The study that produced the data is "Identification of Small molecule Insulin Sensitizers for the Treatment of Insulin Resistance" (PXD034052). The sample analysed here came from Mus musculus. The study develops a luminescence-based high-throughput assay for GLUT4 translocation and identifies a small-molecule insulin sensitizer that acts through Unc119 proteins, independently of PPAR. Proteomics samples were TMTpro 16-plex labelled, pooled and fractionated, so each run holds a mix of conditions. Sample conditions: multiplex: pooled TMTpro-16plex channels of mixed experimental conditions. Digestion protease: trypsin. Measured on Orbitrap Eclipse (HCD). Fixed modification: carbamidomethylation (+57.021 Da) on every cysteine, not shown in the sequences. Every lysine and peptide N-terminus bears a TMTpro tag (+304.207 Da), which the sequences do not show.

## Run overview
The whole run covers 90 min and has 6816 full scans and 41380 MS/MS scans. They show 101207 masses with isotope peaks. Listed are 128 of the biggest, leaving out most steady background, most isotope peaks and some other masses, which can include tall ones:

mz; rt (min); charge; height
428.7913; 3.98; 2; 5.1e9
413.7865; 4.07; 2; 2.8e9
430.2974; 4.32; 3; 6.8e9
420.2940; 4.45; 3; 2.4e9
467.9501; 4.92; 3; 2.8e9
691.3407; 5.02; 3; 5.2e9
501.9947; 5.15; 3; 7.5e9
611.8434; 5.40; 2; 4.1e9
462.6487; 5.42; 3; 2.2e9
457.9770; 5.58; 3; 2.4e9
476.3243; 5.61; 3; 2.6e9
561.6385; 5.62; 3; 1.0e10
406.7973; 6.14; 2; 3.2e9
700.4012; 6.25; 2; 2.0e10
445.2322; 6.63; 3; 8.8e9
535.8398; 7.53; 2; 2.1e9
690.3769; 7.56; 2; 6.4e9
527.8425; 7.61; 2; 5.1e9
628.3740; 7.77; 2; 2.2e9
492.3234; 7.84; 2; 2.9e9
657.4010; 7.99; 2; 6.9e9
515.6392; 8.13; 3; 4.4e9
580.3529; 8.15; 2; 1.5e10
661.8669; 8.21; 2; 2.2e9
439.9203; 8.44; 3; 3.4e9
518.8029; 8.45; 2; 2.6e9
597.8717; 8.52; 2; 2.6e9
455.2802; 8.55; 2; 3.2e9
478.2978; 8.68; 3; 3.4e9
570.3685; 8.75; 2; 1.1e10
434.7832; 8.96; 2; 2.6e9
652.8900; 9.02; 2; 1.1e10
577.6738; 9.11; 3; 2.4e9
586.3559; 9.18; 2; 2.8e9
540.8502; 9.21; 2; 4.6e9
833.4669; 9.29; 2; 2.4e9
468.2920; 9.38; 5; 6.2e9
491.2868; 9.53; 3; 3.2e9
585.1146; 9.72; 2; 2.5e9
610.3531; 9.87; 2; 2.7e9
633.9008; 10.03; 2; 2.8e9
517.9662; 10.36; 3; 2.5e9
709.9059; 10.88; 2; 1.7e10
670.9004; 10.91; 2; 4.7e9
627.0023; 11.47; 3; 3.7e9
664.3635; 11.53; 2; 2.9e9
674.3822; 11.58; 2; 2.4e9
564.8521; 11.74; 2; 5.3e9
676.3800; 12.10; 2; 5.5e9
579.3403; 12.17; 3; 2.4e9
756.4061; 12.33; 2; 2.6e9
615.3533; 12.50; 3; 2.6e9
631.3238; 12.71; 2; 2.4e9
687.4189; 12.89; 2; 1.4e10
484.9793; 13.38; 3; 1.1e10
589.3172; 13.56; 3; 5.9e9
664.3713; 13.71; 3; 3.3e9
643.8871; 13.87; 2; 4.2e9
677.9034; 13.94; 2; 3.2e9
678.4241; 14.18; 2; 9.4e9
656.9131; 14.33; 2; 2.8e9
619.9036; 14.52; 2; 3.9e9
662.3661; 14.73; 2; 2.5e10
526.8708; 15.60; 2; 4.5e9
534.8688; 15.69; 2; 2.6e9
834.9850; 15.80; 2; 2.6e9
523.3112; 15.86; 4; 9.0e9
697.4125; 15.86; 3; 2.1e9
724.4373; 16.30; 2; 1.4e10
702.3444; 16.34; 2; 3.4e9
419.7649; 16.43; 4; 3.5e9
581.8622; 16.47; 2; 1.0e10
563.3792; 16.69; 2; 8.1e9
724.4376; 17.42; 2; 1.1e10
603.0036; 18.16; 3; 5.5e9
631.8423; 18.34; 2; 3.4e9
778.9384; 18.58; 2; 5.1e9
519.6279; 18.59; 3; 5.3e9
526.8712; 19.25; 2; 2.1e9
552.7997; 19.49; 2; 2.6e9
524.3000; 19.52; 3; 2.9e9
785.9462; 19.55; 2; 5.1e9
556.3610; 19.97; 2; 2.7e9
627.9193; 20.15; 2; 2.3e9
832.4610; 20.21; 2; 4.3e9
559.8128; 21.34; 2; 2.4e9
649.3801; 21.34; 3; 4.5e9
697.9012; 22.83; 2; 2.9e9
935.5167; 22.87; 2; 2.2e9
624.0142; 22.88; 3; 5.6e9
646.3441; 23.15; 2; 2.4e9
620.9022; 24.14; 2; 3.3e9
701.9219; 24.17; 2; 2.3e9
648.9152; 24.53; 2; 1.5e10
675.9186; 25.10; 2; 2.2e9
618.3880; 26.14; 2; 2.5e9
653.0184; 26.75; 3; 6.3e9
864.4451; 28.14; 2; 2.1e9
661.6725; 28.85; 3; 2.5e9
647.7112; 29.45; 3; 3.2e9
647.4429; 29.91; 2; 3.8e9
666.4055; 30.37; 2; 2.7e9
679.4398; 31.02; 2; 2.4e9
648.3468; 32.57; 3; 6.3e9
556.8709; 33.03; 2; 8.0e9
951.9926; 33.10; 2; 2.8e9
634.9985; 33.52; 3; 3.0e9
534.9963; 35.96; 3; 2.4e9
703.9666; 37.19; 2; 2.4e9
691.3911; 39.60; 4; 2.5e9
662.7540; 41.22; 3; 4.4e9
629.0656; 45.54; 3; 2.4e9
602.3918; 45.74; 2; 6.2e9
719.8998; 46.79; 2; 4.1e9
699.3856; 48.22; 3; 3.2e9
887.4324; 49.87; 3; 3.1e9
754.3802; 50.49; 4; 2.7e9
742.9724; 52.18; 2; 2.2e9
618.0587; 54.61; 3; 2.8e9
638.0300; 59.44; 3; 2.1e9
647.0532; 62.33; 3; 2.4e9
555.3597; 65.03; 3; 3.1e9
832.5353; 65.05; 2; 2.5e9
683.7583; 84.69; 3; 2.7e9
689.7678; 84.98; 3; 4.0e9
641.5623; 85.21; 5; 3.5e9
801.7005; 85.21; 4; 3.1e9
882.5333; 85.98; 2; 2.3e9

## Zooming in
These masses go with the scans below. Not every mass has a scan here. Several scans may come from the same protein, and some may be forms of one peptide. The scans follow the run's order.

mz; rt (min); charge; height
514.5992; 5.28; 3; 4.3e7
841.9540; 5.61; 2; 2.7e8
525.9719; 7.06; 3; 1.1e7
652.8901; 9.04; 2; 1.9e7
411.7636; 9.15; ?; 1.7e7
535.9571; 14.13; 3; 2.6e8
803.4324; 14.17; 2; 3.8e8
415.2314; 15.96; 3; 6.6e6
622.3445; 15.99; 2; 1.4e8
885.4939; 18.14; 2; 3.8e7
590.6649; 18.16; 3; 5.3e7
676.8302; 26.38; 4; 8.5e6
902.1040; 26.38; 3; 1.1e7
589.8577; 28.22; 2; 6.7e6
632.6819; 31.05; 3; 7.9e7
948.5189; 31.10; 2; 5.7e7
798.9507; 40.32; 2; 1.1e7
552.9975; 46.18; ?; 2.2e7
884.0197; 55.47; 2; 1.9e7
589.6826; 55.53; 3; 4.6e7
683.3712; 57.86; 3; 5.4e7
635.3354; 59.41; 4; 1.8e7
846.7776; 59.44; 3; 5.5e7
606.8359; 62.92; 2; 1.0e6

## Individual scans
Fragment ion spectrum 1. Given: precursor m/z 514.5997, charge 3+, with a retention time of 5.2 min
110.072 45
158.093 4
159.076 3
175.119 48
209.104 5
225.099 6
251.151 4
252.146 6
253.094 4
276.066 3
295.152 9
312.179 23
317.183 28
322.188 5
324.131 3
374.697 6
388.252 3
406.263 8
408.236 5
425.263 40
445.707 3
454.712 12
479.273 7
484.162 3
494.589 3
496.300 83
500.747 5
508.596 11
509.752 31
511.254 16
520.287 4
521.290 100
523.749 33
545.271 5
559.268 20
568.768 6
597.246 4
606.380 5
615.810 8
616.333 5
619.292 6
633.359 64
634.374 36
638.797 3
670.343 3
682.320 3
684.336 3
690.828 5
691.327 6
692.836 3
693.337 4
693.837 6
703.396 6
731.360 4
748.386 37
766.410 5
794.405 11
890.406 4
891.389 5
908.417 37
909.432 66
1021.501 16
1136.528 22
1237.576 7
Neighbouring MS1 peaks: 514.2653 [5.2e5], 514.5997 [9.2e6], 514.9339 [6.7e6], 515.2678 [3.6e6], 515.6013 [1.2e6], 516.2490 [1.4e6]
First choice: TDLCDHALHR (confident, 99%)
What each peak is: 110.072 is immonium H | 158.093 is y1-NH3 | 175.119 is y1 | 209.104 is internal HA | 225.099 is internal DH-CO | 251.151 is internal LH | 253.094 is internal DH | 276.066 is internal CD | 295.152 is y2-NH3 | 312.179 is y2 | 317.183 is y5++ | 322.188 is internal HAL | 324.131 is internal DHA | 374.697 is y6++ | 406.263 is b1 | 408.236 is y3-NH3 | 425.263 is y3 | 445.707 is y7-H2O++ | 454.712 is y7++ | 479.273 is y4-NH3 | 484.162 is internal CDHA | 496.300 is y4 | 508.596 is parent-H2O+++ | 511.254 is y8++ | 521.290 is b2 | 523.749 is b6++ | 559.268 is b7++ | 568.768 is y9++ | 606.380 is a3 | 615.810 is b8++ | 616.333 is y5-NH3 | 633.359 is y5 | 634.374 is b3 | 684.336 is b9++ | 731.360 is y6-NH3 | 748.386 is y6 | 766.410 is a4 | 794.405 is b4 | 890.406 is y7-H2O | 891.389 is y7-NH3 | 908.417 is y7 | 909.432 is b5 | 1021.501 is y8 | 1136.528 is y9

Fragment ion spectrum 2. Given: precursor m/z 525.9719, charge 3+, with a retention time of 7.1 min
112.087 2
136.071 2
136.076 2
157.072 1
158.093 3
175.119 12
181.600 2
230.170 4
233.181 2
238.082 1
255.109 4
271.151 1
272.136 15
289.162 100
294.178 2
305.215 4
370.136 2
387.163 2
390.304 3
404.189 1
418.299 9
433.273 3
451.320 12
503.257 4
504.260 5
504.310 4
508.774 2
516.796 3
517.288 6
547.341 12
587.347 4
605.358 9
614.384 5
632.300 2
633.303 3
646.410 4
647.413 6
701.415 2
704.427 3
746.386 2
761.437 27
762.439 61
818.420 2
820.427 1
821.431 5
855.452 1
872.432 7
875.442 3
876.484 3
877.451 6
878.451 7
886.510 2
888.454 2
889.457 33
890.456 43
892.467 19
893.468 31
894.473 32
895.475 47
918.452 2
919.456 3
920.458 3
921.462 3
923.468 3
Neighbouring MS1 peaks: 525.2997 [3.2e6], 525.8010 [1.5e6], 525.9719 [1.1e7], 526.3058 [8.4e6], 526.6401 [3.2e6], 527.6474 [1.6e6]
First choice: QATVGNSYK (fairly confident, 90%)
What each peak is: 136.076 is immonium Y | 305.215 is tag ion | 433.273 is b1 | 451.320 is y1 | 504.310 is b2 | 587.347 is b3-H2O | 605.358 is b3 | 614.384 is y2 | 701.415 is y3 | 704.427 is b4 | 855.452 is y5-NH3

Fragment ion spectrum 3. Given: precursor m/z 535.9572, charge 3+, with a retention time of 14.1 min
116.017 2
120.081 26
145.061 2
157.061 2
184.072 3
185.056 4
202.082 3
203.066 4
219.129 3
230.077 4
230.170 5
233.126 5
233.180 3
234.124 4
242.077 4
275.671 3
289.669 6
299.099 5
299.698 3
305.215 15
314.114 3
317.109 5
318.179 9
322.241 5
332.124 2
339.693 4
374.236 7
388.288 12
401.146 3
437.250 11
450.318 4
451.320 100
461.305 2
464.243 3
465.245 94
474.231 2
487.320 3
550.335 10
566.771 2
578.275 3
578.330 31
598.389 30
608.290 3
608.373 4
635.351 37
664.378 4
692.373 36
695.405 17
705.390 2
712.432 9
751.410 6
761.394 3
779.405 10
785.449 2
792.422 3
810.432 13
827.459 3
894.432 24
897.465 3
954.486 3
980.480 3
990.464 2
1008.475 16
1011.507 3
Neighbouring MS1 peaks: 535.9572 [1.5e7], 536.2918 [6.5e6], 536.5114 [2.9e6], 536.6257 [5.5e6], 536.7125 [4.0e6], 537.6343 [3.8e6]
First choice: CLGGSDNFK (confident, 99%)
What each peak is: 120.081 is immonium F | 145.061 is internal GS | 184.072 is internal GGS-H2O | 185.056 is internal SD-H2O | 202.082 is internal GGS | 203.066 is internal SD | 230.077 is internal DN | 299.099 is internal SDN-H2O | 299.698 is y2++ | 305.215 is tag ion | 317.109 is internal SDN | 437.250 is a1 | 451.320 is y1 | 465.245 is b1 | 550.335 is a2 | 578.330 is b2 | 598.389 is y2 | 635.351 is b3 | 664.378 is a4 | 692.373 is b4 | 695.405 is y3-NH3 | 712.432 is y3 | 751.410 is a5 | 761.394 is b5-H2O | 779.405 is b5 | 810.432 is y4-NH3 | 827.459 is y4 | 894.432 is b6 | 897.465 is y5-NH3 | 954.486 is y6-NH3 | 980.480 is a7 | 990.464 is b7-H2O | 1008.475 is b7 | 1011.507 is y7-NH3

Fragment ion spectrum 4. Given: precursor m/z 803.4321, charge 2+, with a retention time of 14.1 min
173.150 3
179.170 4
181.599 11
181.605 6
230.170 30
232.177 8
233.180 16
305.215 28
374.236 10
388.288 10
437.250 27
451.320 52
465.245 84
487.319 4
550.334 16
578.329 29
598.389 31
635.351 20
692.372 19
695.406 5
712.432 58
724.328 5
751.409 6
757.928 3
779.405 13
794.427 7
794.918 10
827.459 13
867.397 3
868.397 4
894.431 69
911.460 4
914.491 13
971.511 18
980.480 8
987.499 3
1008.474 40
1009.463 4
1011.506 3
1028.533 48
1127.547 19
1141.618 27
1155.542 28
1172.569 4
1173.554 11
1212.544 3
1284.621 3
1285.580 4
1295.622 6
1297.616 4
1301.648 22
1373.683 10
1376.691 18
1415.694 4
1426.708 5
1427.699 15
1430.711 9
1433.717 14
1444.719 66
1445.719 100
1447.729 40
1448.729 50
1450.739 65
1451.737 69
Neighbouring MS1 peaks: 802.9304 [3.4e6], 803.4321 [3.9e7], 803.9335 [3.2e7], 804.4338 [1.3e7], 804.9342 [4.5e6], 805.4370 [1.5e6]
The same neutral mass as scan 3, at another charge and at about the same time. Shared peaks include that scan's b4, b5, b6, b7, y1, y2, y3 and y4.
First choice: CLGGSDNFK (confident, 99%)
What each peak is: 305.215 is tag ion | 437.250 is a1 | 451.320 is y1 | 465.245 is b1 | 550.334 is a2 | 578.329 is b2 | 598.389 is y2 | 635.351 is b3 | 692.372 is b4 | 695.406 is y3-NH3 | 712.432 is y3 | 751.409 is a5 | 779.405 is b5 | 794.427 is parent-H2O++ | 794.918 is parent-NH3++ | 827.459 is y4 | 894.431 is b6 | 914.491 is y5 | 971.511 is y6 | 980.480 is a7 | 1008.474 is b7 | 1011.506 is y7-NH3 | 1028.533 is y7 | 1127.547 is a8 | 1141.618 is y8 | 1155.542 is b8

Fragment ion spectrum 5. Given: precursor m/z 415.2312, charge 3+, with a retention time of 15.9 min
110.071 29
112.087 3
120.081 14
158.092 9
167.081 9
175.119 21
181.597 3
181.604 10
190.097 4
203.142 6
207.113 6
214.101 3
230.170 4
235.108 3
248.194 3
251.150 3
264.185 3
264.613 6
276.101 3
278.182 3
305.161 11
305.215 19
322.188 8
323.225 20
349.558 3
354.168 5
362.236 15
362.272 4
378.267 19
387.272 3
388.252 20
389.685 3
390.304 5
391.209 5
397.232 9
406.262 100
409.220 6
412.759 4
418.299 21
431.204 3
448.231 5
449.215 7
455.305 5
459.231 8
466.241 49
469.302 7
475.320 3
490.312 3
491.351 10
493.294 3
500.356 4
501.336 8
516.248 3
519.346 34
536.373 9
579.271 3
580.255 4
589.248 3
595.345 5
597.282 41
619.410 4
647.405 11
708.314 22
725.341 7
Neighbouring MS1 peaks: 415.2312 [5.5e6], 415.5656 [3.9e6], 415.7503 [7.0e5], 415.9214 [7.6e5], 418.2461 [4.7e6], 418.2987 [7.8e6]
First choice: TIQMGSFR (confident, 99%)
What each peak is: 112.087 is immonium R-NH3 | 120.081 is immonium F | 158.092 is y1-NH3 | 175.119 is y1 | 207.113 is internal SF-CO | 235.108 is internal SF | 276.101 is internal MGS | 305.161 is y2-NH3 | 305.215 is tag ion | 322.188 is y2 | 354.168 is y6-H2O++ | 378.267 is a1 | 391.209 is y3-H2O | 406.262 is b1 | 409.220 is y3 | 448.231 is y4-H2O | 449.215 is y4-NH3 | 466.241 is y4 | 491.351 is a2 | 501.336 is b2-H2O | 519.346 is b2 | 579.271 is y5-H2O | 580.255 is y5-NH3 | 597.282 is y5 | 619.410 is a3 | 647.405 is b3 | 708.314 is y6-NH3 | 725.341 is y6

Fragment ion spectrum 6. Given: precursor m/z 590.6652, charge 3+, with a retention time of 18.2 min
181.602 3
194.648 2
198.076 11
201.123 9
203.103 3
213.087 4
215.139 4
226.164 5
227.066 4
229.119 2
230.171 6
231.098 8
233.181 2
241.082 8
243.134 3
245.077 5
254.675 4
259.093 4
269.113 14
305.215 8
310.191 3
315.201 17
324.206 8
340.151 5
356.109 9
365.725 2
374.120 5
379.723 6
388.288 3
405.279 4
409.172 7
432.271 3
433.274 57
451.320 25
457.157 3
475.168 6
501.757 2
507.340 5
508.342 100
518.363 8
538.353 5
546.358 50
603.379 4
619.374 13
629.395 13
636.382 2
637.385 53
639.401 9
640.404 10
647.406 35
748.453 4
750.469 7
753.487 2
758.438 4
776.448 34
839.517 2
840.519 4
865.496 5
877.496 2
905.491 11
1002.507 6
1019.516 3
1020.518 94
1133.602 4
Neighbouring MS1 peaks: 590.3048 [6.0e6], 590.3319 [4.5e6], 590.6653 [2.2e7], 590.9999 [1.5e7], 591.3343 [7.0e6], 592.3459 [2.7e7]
First choice: QITEEDLEGK (confident, 99%)
What each peak is: 201.123 is internal DL-CO | 203.103 is internal TE-CO | 213.087 is internal TE-H2O | 215.139 is internal IT | 226.164 is y1++ | 227.066 is internal ED-H2O | 229.119 is internal DL | 231.098 is internal TE | 241.082 is internal EE-H2O | 243.134 is internal LE | 245.077 is internal ED | 254.675 is y2++ | 259.093 is internal EE | 305.215 is tag ion | 310.191 is y3-H2O++ | 356.109 is internal EED-H2O | 374.120 is internal EED | 405.279 is a1 | 433.274 is b1 | 451.320 is y1 | 475.168 is internal TEED | 508.342 is y2 | 518.363 is a2 | 546.358 is b2 | 619.374 is y3-H2O | 629.395 is b3-H2O | 637.385 is y3 | 647.406 is b3 | 748.453 is a4 | 750.469 is y4 | 758.438 is b4-H2O | 776.448 is b4 | 865.496 is y5 | 877.496 is a5 | 905.491 is b5 | 1002.507 is b6-H2O | 1020.518 is b6 | 1133.602 is b7

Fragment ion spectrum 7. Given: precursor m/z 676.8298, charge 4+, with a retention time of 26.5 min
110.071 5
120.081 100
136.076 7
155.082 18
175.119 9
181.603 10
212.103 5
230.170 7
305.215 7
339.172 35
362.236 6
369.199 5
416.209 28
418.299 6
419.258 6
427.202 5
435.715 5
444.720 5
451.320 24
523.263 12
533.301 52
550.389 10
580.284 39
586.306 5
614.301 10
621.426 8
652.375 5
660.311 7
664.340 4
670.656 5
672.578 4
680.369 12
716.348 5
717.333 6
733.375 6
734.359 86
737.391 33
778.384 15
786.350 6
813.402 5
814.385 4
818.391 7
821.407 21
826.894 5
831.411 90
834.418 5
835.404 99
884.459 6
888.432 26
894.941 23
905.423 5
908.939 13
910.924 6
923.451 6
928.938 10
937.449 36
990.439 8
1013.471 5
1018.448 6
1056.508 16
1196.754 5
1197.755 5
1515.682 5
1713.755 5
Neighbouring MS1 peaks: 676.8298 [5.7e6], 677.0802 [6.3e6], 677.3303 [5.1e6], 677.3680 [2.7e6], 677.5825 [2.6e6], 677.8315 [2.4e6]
First choice: GGNFGFGDSR[+28.0313]GGGGNFGPGPGSNFR (fairly confident, 85%)
What each peak is: 120.081 is immonium F | 155.082 is internal GP | 175.119 is y1 | 212.103 is internal GPG | 305.215 is tag ion | 339.172 is y6++ | 362.236 is b1 | 416.209 is y8++ | 419.258 is b2 | 435.715 is y9-H2O++ | 444.720 is y9++ | 523.263 is y4 | 533.301 is b3 | 580.284 is y5 | 652.375 is a4 | 660.311 is y6-NH3 | 664.340 is b10++ | 672.578 is parent-NH3++++ | 680.369 is b4 | 716.348 is y7-H2O | 717.333 is y7-NH3 | 734.359 is y7 | 737.391 is b5 | 778.384 is b14++ | 813.402 is y8-H2O | 814.385 is y8-NH3 | 826.894 is b15-NH3++ | 831.411 is y8 | 835.404 is b15++ | 884.459 is b6 | 888.432 is y9 | 908.939 is b16++ | 910.924 is y19++ | 928.938 is b17-NH3++ | 937.449 is b17++ | 1056.508 is b8

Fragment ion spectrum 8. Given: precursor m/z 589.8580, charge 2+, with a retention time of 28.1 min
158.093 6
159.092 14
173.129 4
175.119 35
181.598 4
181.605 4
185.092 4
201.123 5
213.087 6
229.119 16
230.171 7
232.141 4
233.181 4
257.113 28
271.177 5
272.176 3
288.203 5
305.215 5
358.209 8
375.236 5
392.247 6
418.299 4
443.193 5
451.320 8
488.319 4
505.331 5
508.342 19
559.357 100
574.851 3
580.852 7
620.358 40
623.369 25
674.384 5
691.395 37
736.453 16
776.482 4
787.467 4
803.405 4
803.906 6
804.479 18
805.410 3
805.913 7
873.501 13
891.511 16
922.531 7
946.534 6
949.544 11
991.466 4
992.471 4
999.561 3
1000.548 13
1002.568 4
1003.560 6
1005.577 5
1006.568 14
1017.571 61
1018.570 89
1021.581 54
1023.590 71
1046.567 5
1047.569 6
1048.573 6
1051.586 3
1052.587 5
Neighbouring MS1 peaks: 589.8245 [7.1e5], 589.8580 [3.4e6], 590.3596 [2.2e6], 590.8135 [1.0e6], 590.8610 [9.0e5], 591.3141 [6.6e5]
First choice: SLDALSLR (confident, 99%)
What each peak is: 158.093 is y1-NH3 | 175.119 is y1 | 271.177 is y2-NH3 | 288.203 is y2 | 305.215 is tag ion | 358.209 is y3-NH3 | 375.236 is y3 | 392.247 is b1 | 488.319 is y4 | 505.331 is b2 | 559.357 is y5 | 580.852 is parent-H2O++ | 620.358 is b3 | 674.384 is y6 | 691.395 is b4 | 776.482 is a5 | 787.467 is y7 | 804.479 is b5 | 873.501 is b6-H2O | 891.511 is b6

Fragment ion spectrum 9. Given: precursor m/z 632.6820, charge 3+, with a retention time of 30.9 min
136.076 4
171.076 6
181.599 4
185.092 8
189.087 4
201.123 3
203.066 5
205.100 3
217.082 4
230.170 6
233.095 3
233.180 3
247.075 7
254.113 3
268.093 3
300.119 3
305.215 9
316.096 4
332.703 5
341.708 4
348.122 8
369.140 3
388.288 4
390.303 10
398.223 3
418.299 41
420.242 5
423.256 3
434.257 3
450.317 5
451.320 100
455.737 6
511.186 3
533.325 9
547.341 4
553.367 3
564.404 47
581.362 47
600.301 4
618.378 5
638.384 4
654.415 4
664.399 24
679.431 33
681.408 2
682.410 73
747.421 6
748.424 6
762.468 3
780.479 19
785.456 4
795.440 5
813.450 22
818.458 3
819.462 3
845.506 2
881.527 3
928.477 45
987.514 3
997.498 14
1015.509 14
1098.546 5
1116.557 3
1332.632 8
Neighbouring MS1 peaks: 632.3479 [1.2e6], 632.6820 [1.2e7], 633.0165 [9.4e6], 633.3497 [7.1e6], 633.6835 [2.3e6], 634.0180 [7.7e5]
First choice: IYTMDSTTDIK (confident, 99%)
What each peak is: 136.076 is immonium Y | 171.076 is internal ST-H2O | 189.087 is internal ST | 203.066 is internal DS | 205.100 is internal TM-CO | 217.082 is internal TD | 233.095 is internal TM | 247.075 is internal MD | 305.215 is tag ion | 348.122 is internal TMD | 390.303 is a1 | 418.299 is b1 | 451.320 is y1 | 511.186 is internal YTMD | 553.367 is a2 | 564.404 is y2 | 581.362 is b2 | 654.415 is a3 | 664.399 is b3-H2O | 679.431 is y3 | 682.410 is b3 | 762.468 is y4-H2O | 780.479 is y4 | 785.456 is a4 | 795.440 is b4-H2O | 813.450 is b4 | 881.527 is y5 | 928.477 is b5 | 987.514 is a6 | 997.498 is b6-H2O | 1015.509 is b6 | 1098.546 is b7-H2O | 1116.557 is b7 | 1332.632 is b9

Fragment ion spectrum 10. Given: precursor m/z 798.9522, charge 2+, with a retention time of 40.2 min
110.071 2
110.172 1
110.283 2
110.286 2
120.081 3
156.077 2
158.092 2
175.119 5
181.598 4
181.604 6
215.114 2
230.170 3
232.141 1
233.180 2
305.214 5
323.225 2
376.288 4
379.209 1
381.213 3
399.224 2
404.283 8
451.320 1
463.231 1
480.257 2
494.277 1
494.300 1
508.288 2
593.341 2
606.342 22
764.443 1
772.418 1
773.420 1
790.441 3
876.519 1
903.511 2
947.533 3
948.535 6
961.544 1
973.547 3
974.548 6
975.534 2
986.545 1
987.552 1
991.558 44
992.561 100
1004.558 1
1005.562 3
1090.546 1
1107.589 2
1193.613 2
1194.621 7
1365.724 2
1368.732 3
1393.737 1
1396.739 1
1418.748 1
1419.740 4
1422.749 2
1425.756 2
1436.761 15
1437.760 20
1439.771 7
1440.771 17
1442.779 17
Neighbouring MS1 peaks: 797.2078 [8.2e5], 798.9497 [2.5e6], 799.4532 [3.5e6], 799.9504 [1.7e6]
First choice: VSDPSLTITFGR (confident, 99%)
What each peak is: 120.081 is immonium F | 158.092 is y1-NH3 | 175.119 is y1 | 215.114 is y2-NH3 | 232.141 is y2 | 305.214 is tag ion | 376.288 is a1 | 379.209 is y3 | 399.224 is internal PSLT | 404.283 is b1 | 463.231 is y4-NH3 | 480.257 is y4 | 593.341 is y5 | 606.342 is b3 | 772.418 is b5-H2O | 903.511 is b6 | 973.547 is y9-H2O | 986.545 is b7-H2O | 987.552 is b7-H2O M+1 | 991.558 is y9 | 1004.558 is b7 | 1193.613 is y11

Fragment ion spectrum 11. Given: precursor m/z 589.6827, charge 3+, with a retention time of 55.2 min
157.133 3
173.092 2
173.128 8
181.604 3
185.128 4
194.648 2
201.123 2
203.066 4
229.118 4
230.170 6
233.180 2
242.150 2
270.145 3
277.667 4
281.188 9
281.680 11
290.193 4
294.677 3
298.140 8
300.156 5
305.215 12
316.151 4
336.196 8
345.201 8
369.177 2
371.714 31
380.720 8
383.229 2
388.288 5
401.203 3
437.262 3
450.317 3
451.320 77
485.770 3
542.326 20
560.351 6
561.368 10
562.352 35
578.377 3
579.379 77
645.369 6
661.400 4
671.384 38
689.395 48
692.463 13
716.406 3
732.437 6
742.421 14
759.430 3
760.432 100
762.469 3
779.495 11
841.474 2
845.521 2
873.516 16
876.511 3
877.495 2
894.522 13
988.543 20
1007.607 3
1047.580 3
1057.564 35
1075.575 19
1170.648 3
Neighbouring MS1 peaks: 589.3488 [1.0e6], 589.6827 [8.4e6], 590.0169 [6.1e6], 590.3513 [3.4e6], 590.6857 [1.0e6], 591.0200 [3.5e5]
First choice: PWTALDSLQK (confident, 99%)
What each peak is: 157.133 is internal AL-CO | 173.092 is internal TA | 173.128 is internal SL-CO | 185.128 is internal AL | 201.123 is internal SL | 203.066 is internal DS | 229.118 is internal LD | 242.150 is internal LQ | 281.680 is y2-NH3++ | 290.193 is y2++ | 298.140 is internal LDS-H2O | 300.156 is internal ALD | 305.215 is tag ion | 316.151 is internal LDS | 401.203 is internal TALD | 451.320 is y1 | 560.351 is a2 | 561.368 is y2-H2O | 562.352 is y2-NH3 | 579.379 is y2 | 661.400 is a3 | 671.384 is b3-H2O | 689.395 is b3 | 692.463 is y3 | 732.437 is a4 | 742.421 is b4-H2O | 760.432 is b4 | 762.469 is y4-NH3 | 779.495 is y4 | 845.521 is a5 | 873.516 is b5 | 876.511 is y5-H2O | 877.495 is y5-NH3 | 894.522 is y5 | 988.543 is b6 | 1007.607 is y6 | 1047.580 is a7 | 1057.564 is b7-H2O | 1075.575 is b7 | 1170.648 is b8-H2O

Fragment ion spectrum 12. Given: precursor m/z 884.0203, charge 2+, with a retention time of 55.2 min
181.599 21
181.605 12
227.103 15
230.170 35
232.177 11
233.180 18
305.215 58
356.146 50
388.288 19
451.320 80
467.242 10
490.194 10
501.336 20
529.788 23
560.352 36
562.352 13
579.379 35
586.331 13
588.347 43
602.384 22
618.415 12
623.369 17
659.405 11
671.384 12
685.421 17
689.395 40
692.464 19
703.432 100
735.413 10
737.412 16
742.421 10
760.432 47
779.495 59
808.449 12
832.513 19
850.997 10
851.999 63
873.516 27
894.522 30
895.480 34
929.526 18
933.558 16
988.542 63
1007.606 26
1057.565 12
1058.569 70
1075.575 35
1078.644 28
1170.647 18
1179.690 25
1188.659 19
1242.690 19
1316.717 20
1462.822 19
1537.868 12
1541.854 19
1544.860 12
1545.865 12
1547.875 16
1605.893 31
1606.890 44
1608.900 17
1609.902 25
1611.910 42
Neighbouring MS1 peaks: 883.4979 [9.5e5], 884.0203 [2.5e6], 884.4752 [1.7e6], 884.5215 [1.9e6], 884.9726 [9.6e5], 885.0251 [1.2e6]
Same neutral mass as scan 11, at another charge and at about the same time. The peaks in common include scan 11's b6, b7, y1, y2, y3, y4, y5 and y6.
First choice: PWTALDSLQK (confident, 99%)
What each peak is: 305.215 is tag ion | 451.320 is y1 | 560.352 is a2 | 562.352 is y2-NH3 | 579.379 is y2 | 588.347 is b2 | 671.384 is b3-H2O | 689.395 is b3 | 692.464 is y3 | 742.421 is b4-H2O | 760.432 is b4 | 779.495 is y4 | 873.516 is b5 | 894.522 is y5 | 988.542 is b6 | 1007.606 is y6 | 1057.565 is b7-H2O | 1075.575 is b7 | 1078.644 is y7 | 1170.647 is b8-H2O | 1179.690 is y8 | 1188.659 is b8 | 1316.717 is b9

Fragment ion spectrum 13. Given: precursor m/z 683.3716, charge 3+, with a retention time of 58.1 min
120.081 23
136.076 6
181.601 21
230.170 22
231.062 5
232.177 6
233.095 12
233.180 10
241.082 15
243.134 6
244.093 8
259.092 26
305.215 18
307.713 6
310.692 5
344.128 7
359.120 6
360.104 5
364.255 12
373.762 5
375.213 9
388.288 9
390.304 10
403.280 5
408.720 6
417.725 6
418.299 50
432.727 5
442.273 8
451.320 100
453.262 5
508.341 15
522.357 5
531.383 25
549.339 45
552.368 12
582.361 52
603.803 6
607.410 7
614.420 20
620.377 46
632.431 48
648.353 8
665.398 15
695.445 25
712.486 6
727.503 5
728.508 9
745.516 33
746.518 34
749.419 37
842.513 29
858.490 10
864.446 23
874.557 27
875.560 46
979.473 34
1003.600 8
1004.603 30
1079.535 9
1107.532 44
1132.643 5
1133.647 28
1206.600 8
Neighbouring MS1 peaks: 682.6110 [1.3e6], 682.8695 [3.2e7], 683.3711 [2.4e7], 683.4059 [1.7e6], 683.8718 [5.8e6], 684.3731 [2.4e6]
First choice: IMAEDDQVFLMK (confident, 99%)
What each peak is: 120.081 is immonium F | 231.062 is internal DD | 244.093 is internal DQ | 305.215 is tag ion | 359.120 is internal DDQ | 360.104 is internal EDD | 390.304 is a1 | 418.299 is b1 | 451.320 is y1 | 549.339 is b2 | 582.361 is y2 | 620.377 is b3 | 695.445 is y3 | 749.419 is b4 | 842.513 is y4 | 864.446 is b5 | 979.473 is b6 | 1079.535 is a7 | 1107.532 is b7 | 1206.600 is b8

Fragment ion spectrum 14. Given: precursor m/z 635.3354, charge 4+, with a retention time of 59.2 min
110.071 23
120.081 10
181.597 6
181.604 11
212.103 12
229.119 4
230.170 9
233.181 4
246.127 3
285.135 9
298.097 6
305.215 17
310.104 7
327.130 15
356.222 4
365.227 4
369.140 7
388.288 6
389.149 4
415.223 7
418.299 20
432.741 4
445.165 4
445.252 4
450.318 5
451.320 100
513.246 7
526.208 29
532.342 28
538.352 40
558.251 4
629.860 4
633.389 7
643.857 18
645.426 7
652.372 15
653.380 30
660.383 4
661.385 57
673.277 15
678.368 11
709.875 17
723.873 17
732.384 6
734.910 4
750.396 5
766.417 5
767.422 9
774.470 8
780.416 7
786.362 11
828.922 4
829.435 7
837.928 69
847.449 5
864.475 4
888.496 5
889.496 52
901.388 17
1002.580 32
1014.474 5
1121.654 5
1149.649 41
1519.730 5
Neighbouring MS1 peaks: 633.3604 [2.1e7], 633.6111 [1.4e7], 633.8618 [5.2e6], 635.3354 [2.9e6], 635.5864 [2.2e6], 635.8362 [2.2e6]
First choice: LNEIDLFHCIDPNDSK (confident, 99%)
What each peak is: 110.071 is immonium H | 120.081 is immonium F | 212.103 is internal PN | 229.119 is internal ID | 285.135 is internal FH | 298.097 is internal HC | 305.215 is tag ion | 327.130 is internal DPN | 389.149 is internal CID | 418.299 is b1 | 432.741 is y5++ | 445.165 is internal FHC | 451.320 is y1 | 513.246 is internal DLFH | 526.208 is internal HCID | 532.342 is b2 | 538.352 is y2 | 558.251 is internal LFHC | 633.389 is a3 | 643.857 is b8++ | 653.380 is y3 | 661.385 is b3 | 723.873 is b9++ | 750.396 is y4-NH3 | 767.422 is y4 | 774.470 is b4 | 780.416 is b10++ | 828.922 is b11-H2O++ | 837.928 is b11++ | 847.449 is y5-NH3 | 864.475 is y5 | 889.496 is b5 | 1002.580 is b6 | 1121.654 is a7 | 1149.649 is b7 | 1519.730 is y10-NH3

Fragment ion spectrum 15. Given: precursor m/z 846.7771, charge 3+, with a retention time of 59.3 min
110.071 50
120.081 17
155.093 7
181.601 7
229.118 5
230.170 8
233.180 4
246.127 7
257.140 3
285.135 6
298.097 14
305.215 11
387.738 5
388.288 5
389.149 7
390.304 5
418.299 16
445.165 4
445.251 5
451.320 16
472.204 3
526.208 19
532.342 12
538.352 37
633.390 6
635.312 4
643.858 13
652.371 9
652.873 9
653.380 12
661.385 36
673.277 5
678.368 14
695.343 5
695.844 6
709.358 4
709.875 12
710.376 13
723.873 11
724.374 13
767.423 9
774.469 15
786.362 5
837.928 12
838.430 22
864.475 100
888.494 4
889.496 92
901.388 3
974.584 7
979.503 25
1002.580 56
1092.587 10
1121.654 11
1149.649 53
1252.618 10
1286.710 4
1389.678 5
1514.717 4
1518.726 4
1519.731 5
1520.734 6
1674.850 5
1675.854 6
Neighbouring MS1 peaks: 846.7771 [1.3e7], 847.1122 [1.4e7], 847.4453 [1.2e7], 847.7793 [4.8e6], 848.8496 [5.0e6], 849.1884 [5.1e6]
The same neutral mass as scan 14, at another charge and at about the same time. The peaks in common include that scan's b8++, b9++, b11++, y1, y2, y3, y4 and y5.
First choice: LNEIDLFHCIDPNDSK (confident, 99%)
What each peak is: 110.071 is immonium H | 120.081 is immonium F | 229.118 is internal ID | 257.140 is internal FH-CO | 285.135 is internal FH | 298.097 is internal HC | 305.215 is tag ion | 389.149 is internal CID | 390.304 is a1 | 418.299 is b1 | 445.165 is internal FHC | 451.320 is y1 | 472.204 is internal NEID | 526.208 is internal HCID | 532.342 is b2 | 538.352 is y2 | 633.390 is a3 | 643.858 is b8++ | 653.380 is y3 | 661.385 is b3 | 695.343 is y9++ | 695.844 is y9++ M+1 | 723.873 is b9++ | 724.374 is b9++ M+1 | 767.423 is y4 | 774.469 is b4 | 837.928 is b11++ | 838.430 is b11++ M+1 | 864.475 is y5 | 889.496 is b5 | 974.584 is a6 | 979.503 is y6 | 1002.580 is b6 | 1092.587 is y7 | 1121.654 is a7 | 1149.649 is b7 | 1252.618 is y8 | 1286.710 is b8 | 1389.678 is y9 | 1518.726 is y10-H2O | 1519.731 is y10-NH3 | 1520.734 is y10-NH3 M+1 | 1674.850 is b11 | 1675.854 is b11 M+1

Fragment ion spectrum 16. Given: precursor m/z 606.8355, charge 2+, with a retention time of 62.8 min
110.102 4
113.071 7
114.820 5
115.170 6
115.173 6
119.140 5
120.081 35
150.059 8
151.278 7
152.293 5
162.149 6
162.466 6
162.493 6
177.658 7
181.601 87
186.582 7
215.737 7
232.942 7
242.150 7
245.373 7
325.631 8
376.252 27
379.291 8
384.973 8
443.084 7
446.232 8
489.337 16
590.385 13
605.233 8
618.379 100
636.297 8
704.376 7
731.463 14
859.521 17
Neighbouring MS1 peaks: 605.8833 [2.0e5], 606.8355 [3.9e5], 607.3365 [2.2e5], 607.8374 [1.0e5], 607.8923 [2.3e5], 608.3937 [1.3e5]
First choice: ALELQFGM (confident, 99%)
What each peak is: 120.081 is immonium F | 150.059 is y1 | 242.150 is internal LQ | 376.252 is b1 | 489.337 is b2 | 590.385 is a3 | 618.379 is b3 | 731.463 is b4 | 859.521 is b5

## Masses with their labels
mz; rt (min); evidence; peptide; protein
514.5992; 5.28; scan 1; TDLCDHALHR; Cnpy2
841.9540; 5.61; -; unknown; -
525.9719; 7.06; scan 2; QATVGNSYK; Lamp1
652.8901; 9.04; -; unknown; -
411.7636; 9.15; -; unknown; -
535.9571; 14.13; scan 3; CLGGSDNFK; Ptges3
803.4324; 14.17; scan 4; CLGGSDNFK; Ptges3
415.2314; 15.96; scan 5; TIQMGSFR; Cnpy2
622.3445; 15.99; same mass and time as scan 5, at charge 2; TIQMGSFR; Cnpy2
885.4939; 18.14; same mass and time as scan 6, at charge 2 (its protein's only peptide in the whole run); QITEEDLEGK; Snrnp27 (rests on one peptide)
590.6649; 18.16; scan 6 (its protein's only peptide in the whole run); QITEEDLEGK; Snrnp27 (rests on one peptide)
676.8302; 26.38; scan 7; GGNFGFGDSR[+28.0313]GGGGNFGPGPGSNFR; Hnrnpa2b1
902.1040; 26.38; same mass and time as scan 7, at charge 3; GGNFGFGDSR[+28.0313]GGGGNFGPGPGSNFR; Hnrnpa2b1
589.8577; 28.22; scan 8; SLDALSLR; Dync1li1
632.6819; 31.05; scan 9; IYTMDSTTDIK; Lamp1
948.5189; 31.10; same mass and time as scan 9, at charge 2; IYTMDSTTDIK; Lamp1
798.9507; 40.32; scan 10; VSDPSLTITFGR; Lamp1
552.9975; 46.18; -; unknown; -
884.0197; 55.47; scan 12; PWTALDSLQK; Dync1li1
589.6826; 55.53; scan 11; PWTALDSLQK; Dync1li1
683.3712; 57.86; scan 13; IMAEDDQVFLMK; Dync1li1
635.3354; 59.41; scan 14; LNEIDLFHCIDPNDSK; Ptges3
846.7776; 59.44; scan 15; LNEIDLFHCIDPNDSK; Ptges3
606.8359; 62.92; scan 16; ALELQFGM; Lamp1

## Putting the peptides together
- Scans 1 and 5: 2 peptides of Protein canopy homolog 2 (Cnpy2, Q9QXT0). These scans cover residues 50-57 and 168-177 of its 182 residues.
- Scans 2, 9, 10 and 16: 4 peptides of Lysosome-associated membrane glycoprotein 1 (Lamp1, P11438). These scans cover residues 79-90, 130-140, 274-281 and 318-326 of its 406 residues.
- Scans 3, 4, 14 and 15: 2 peptides of Prostaglandin E synthase 3 (Ptges3, Q9R0Q7). These scans cover residues 40-48 and 50-65 of its 160 residues.
- Scans 8, 11, 12 and 13: 3 peptides of Cytoplasmic dynein 1 light intermediate chain 1 (Dync1li1, Q8R1Q8). These scans cover residues 135-142, 155-164 and 367-378 of its 523 residues.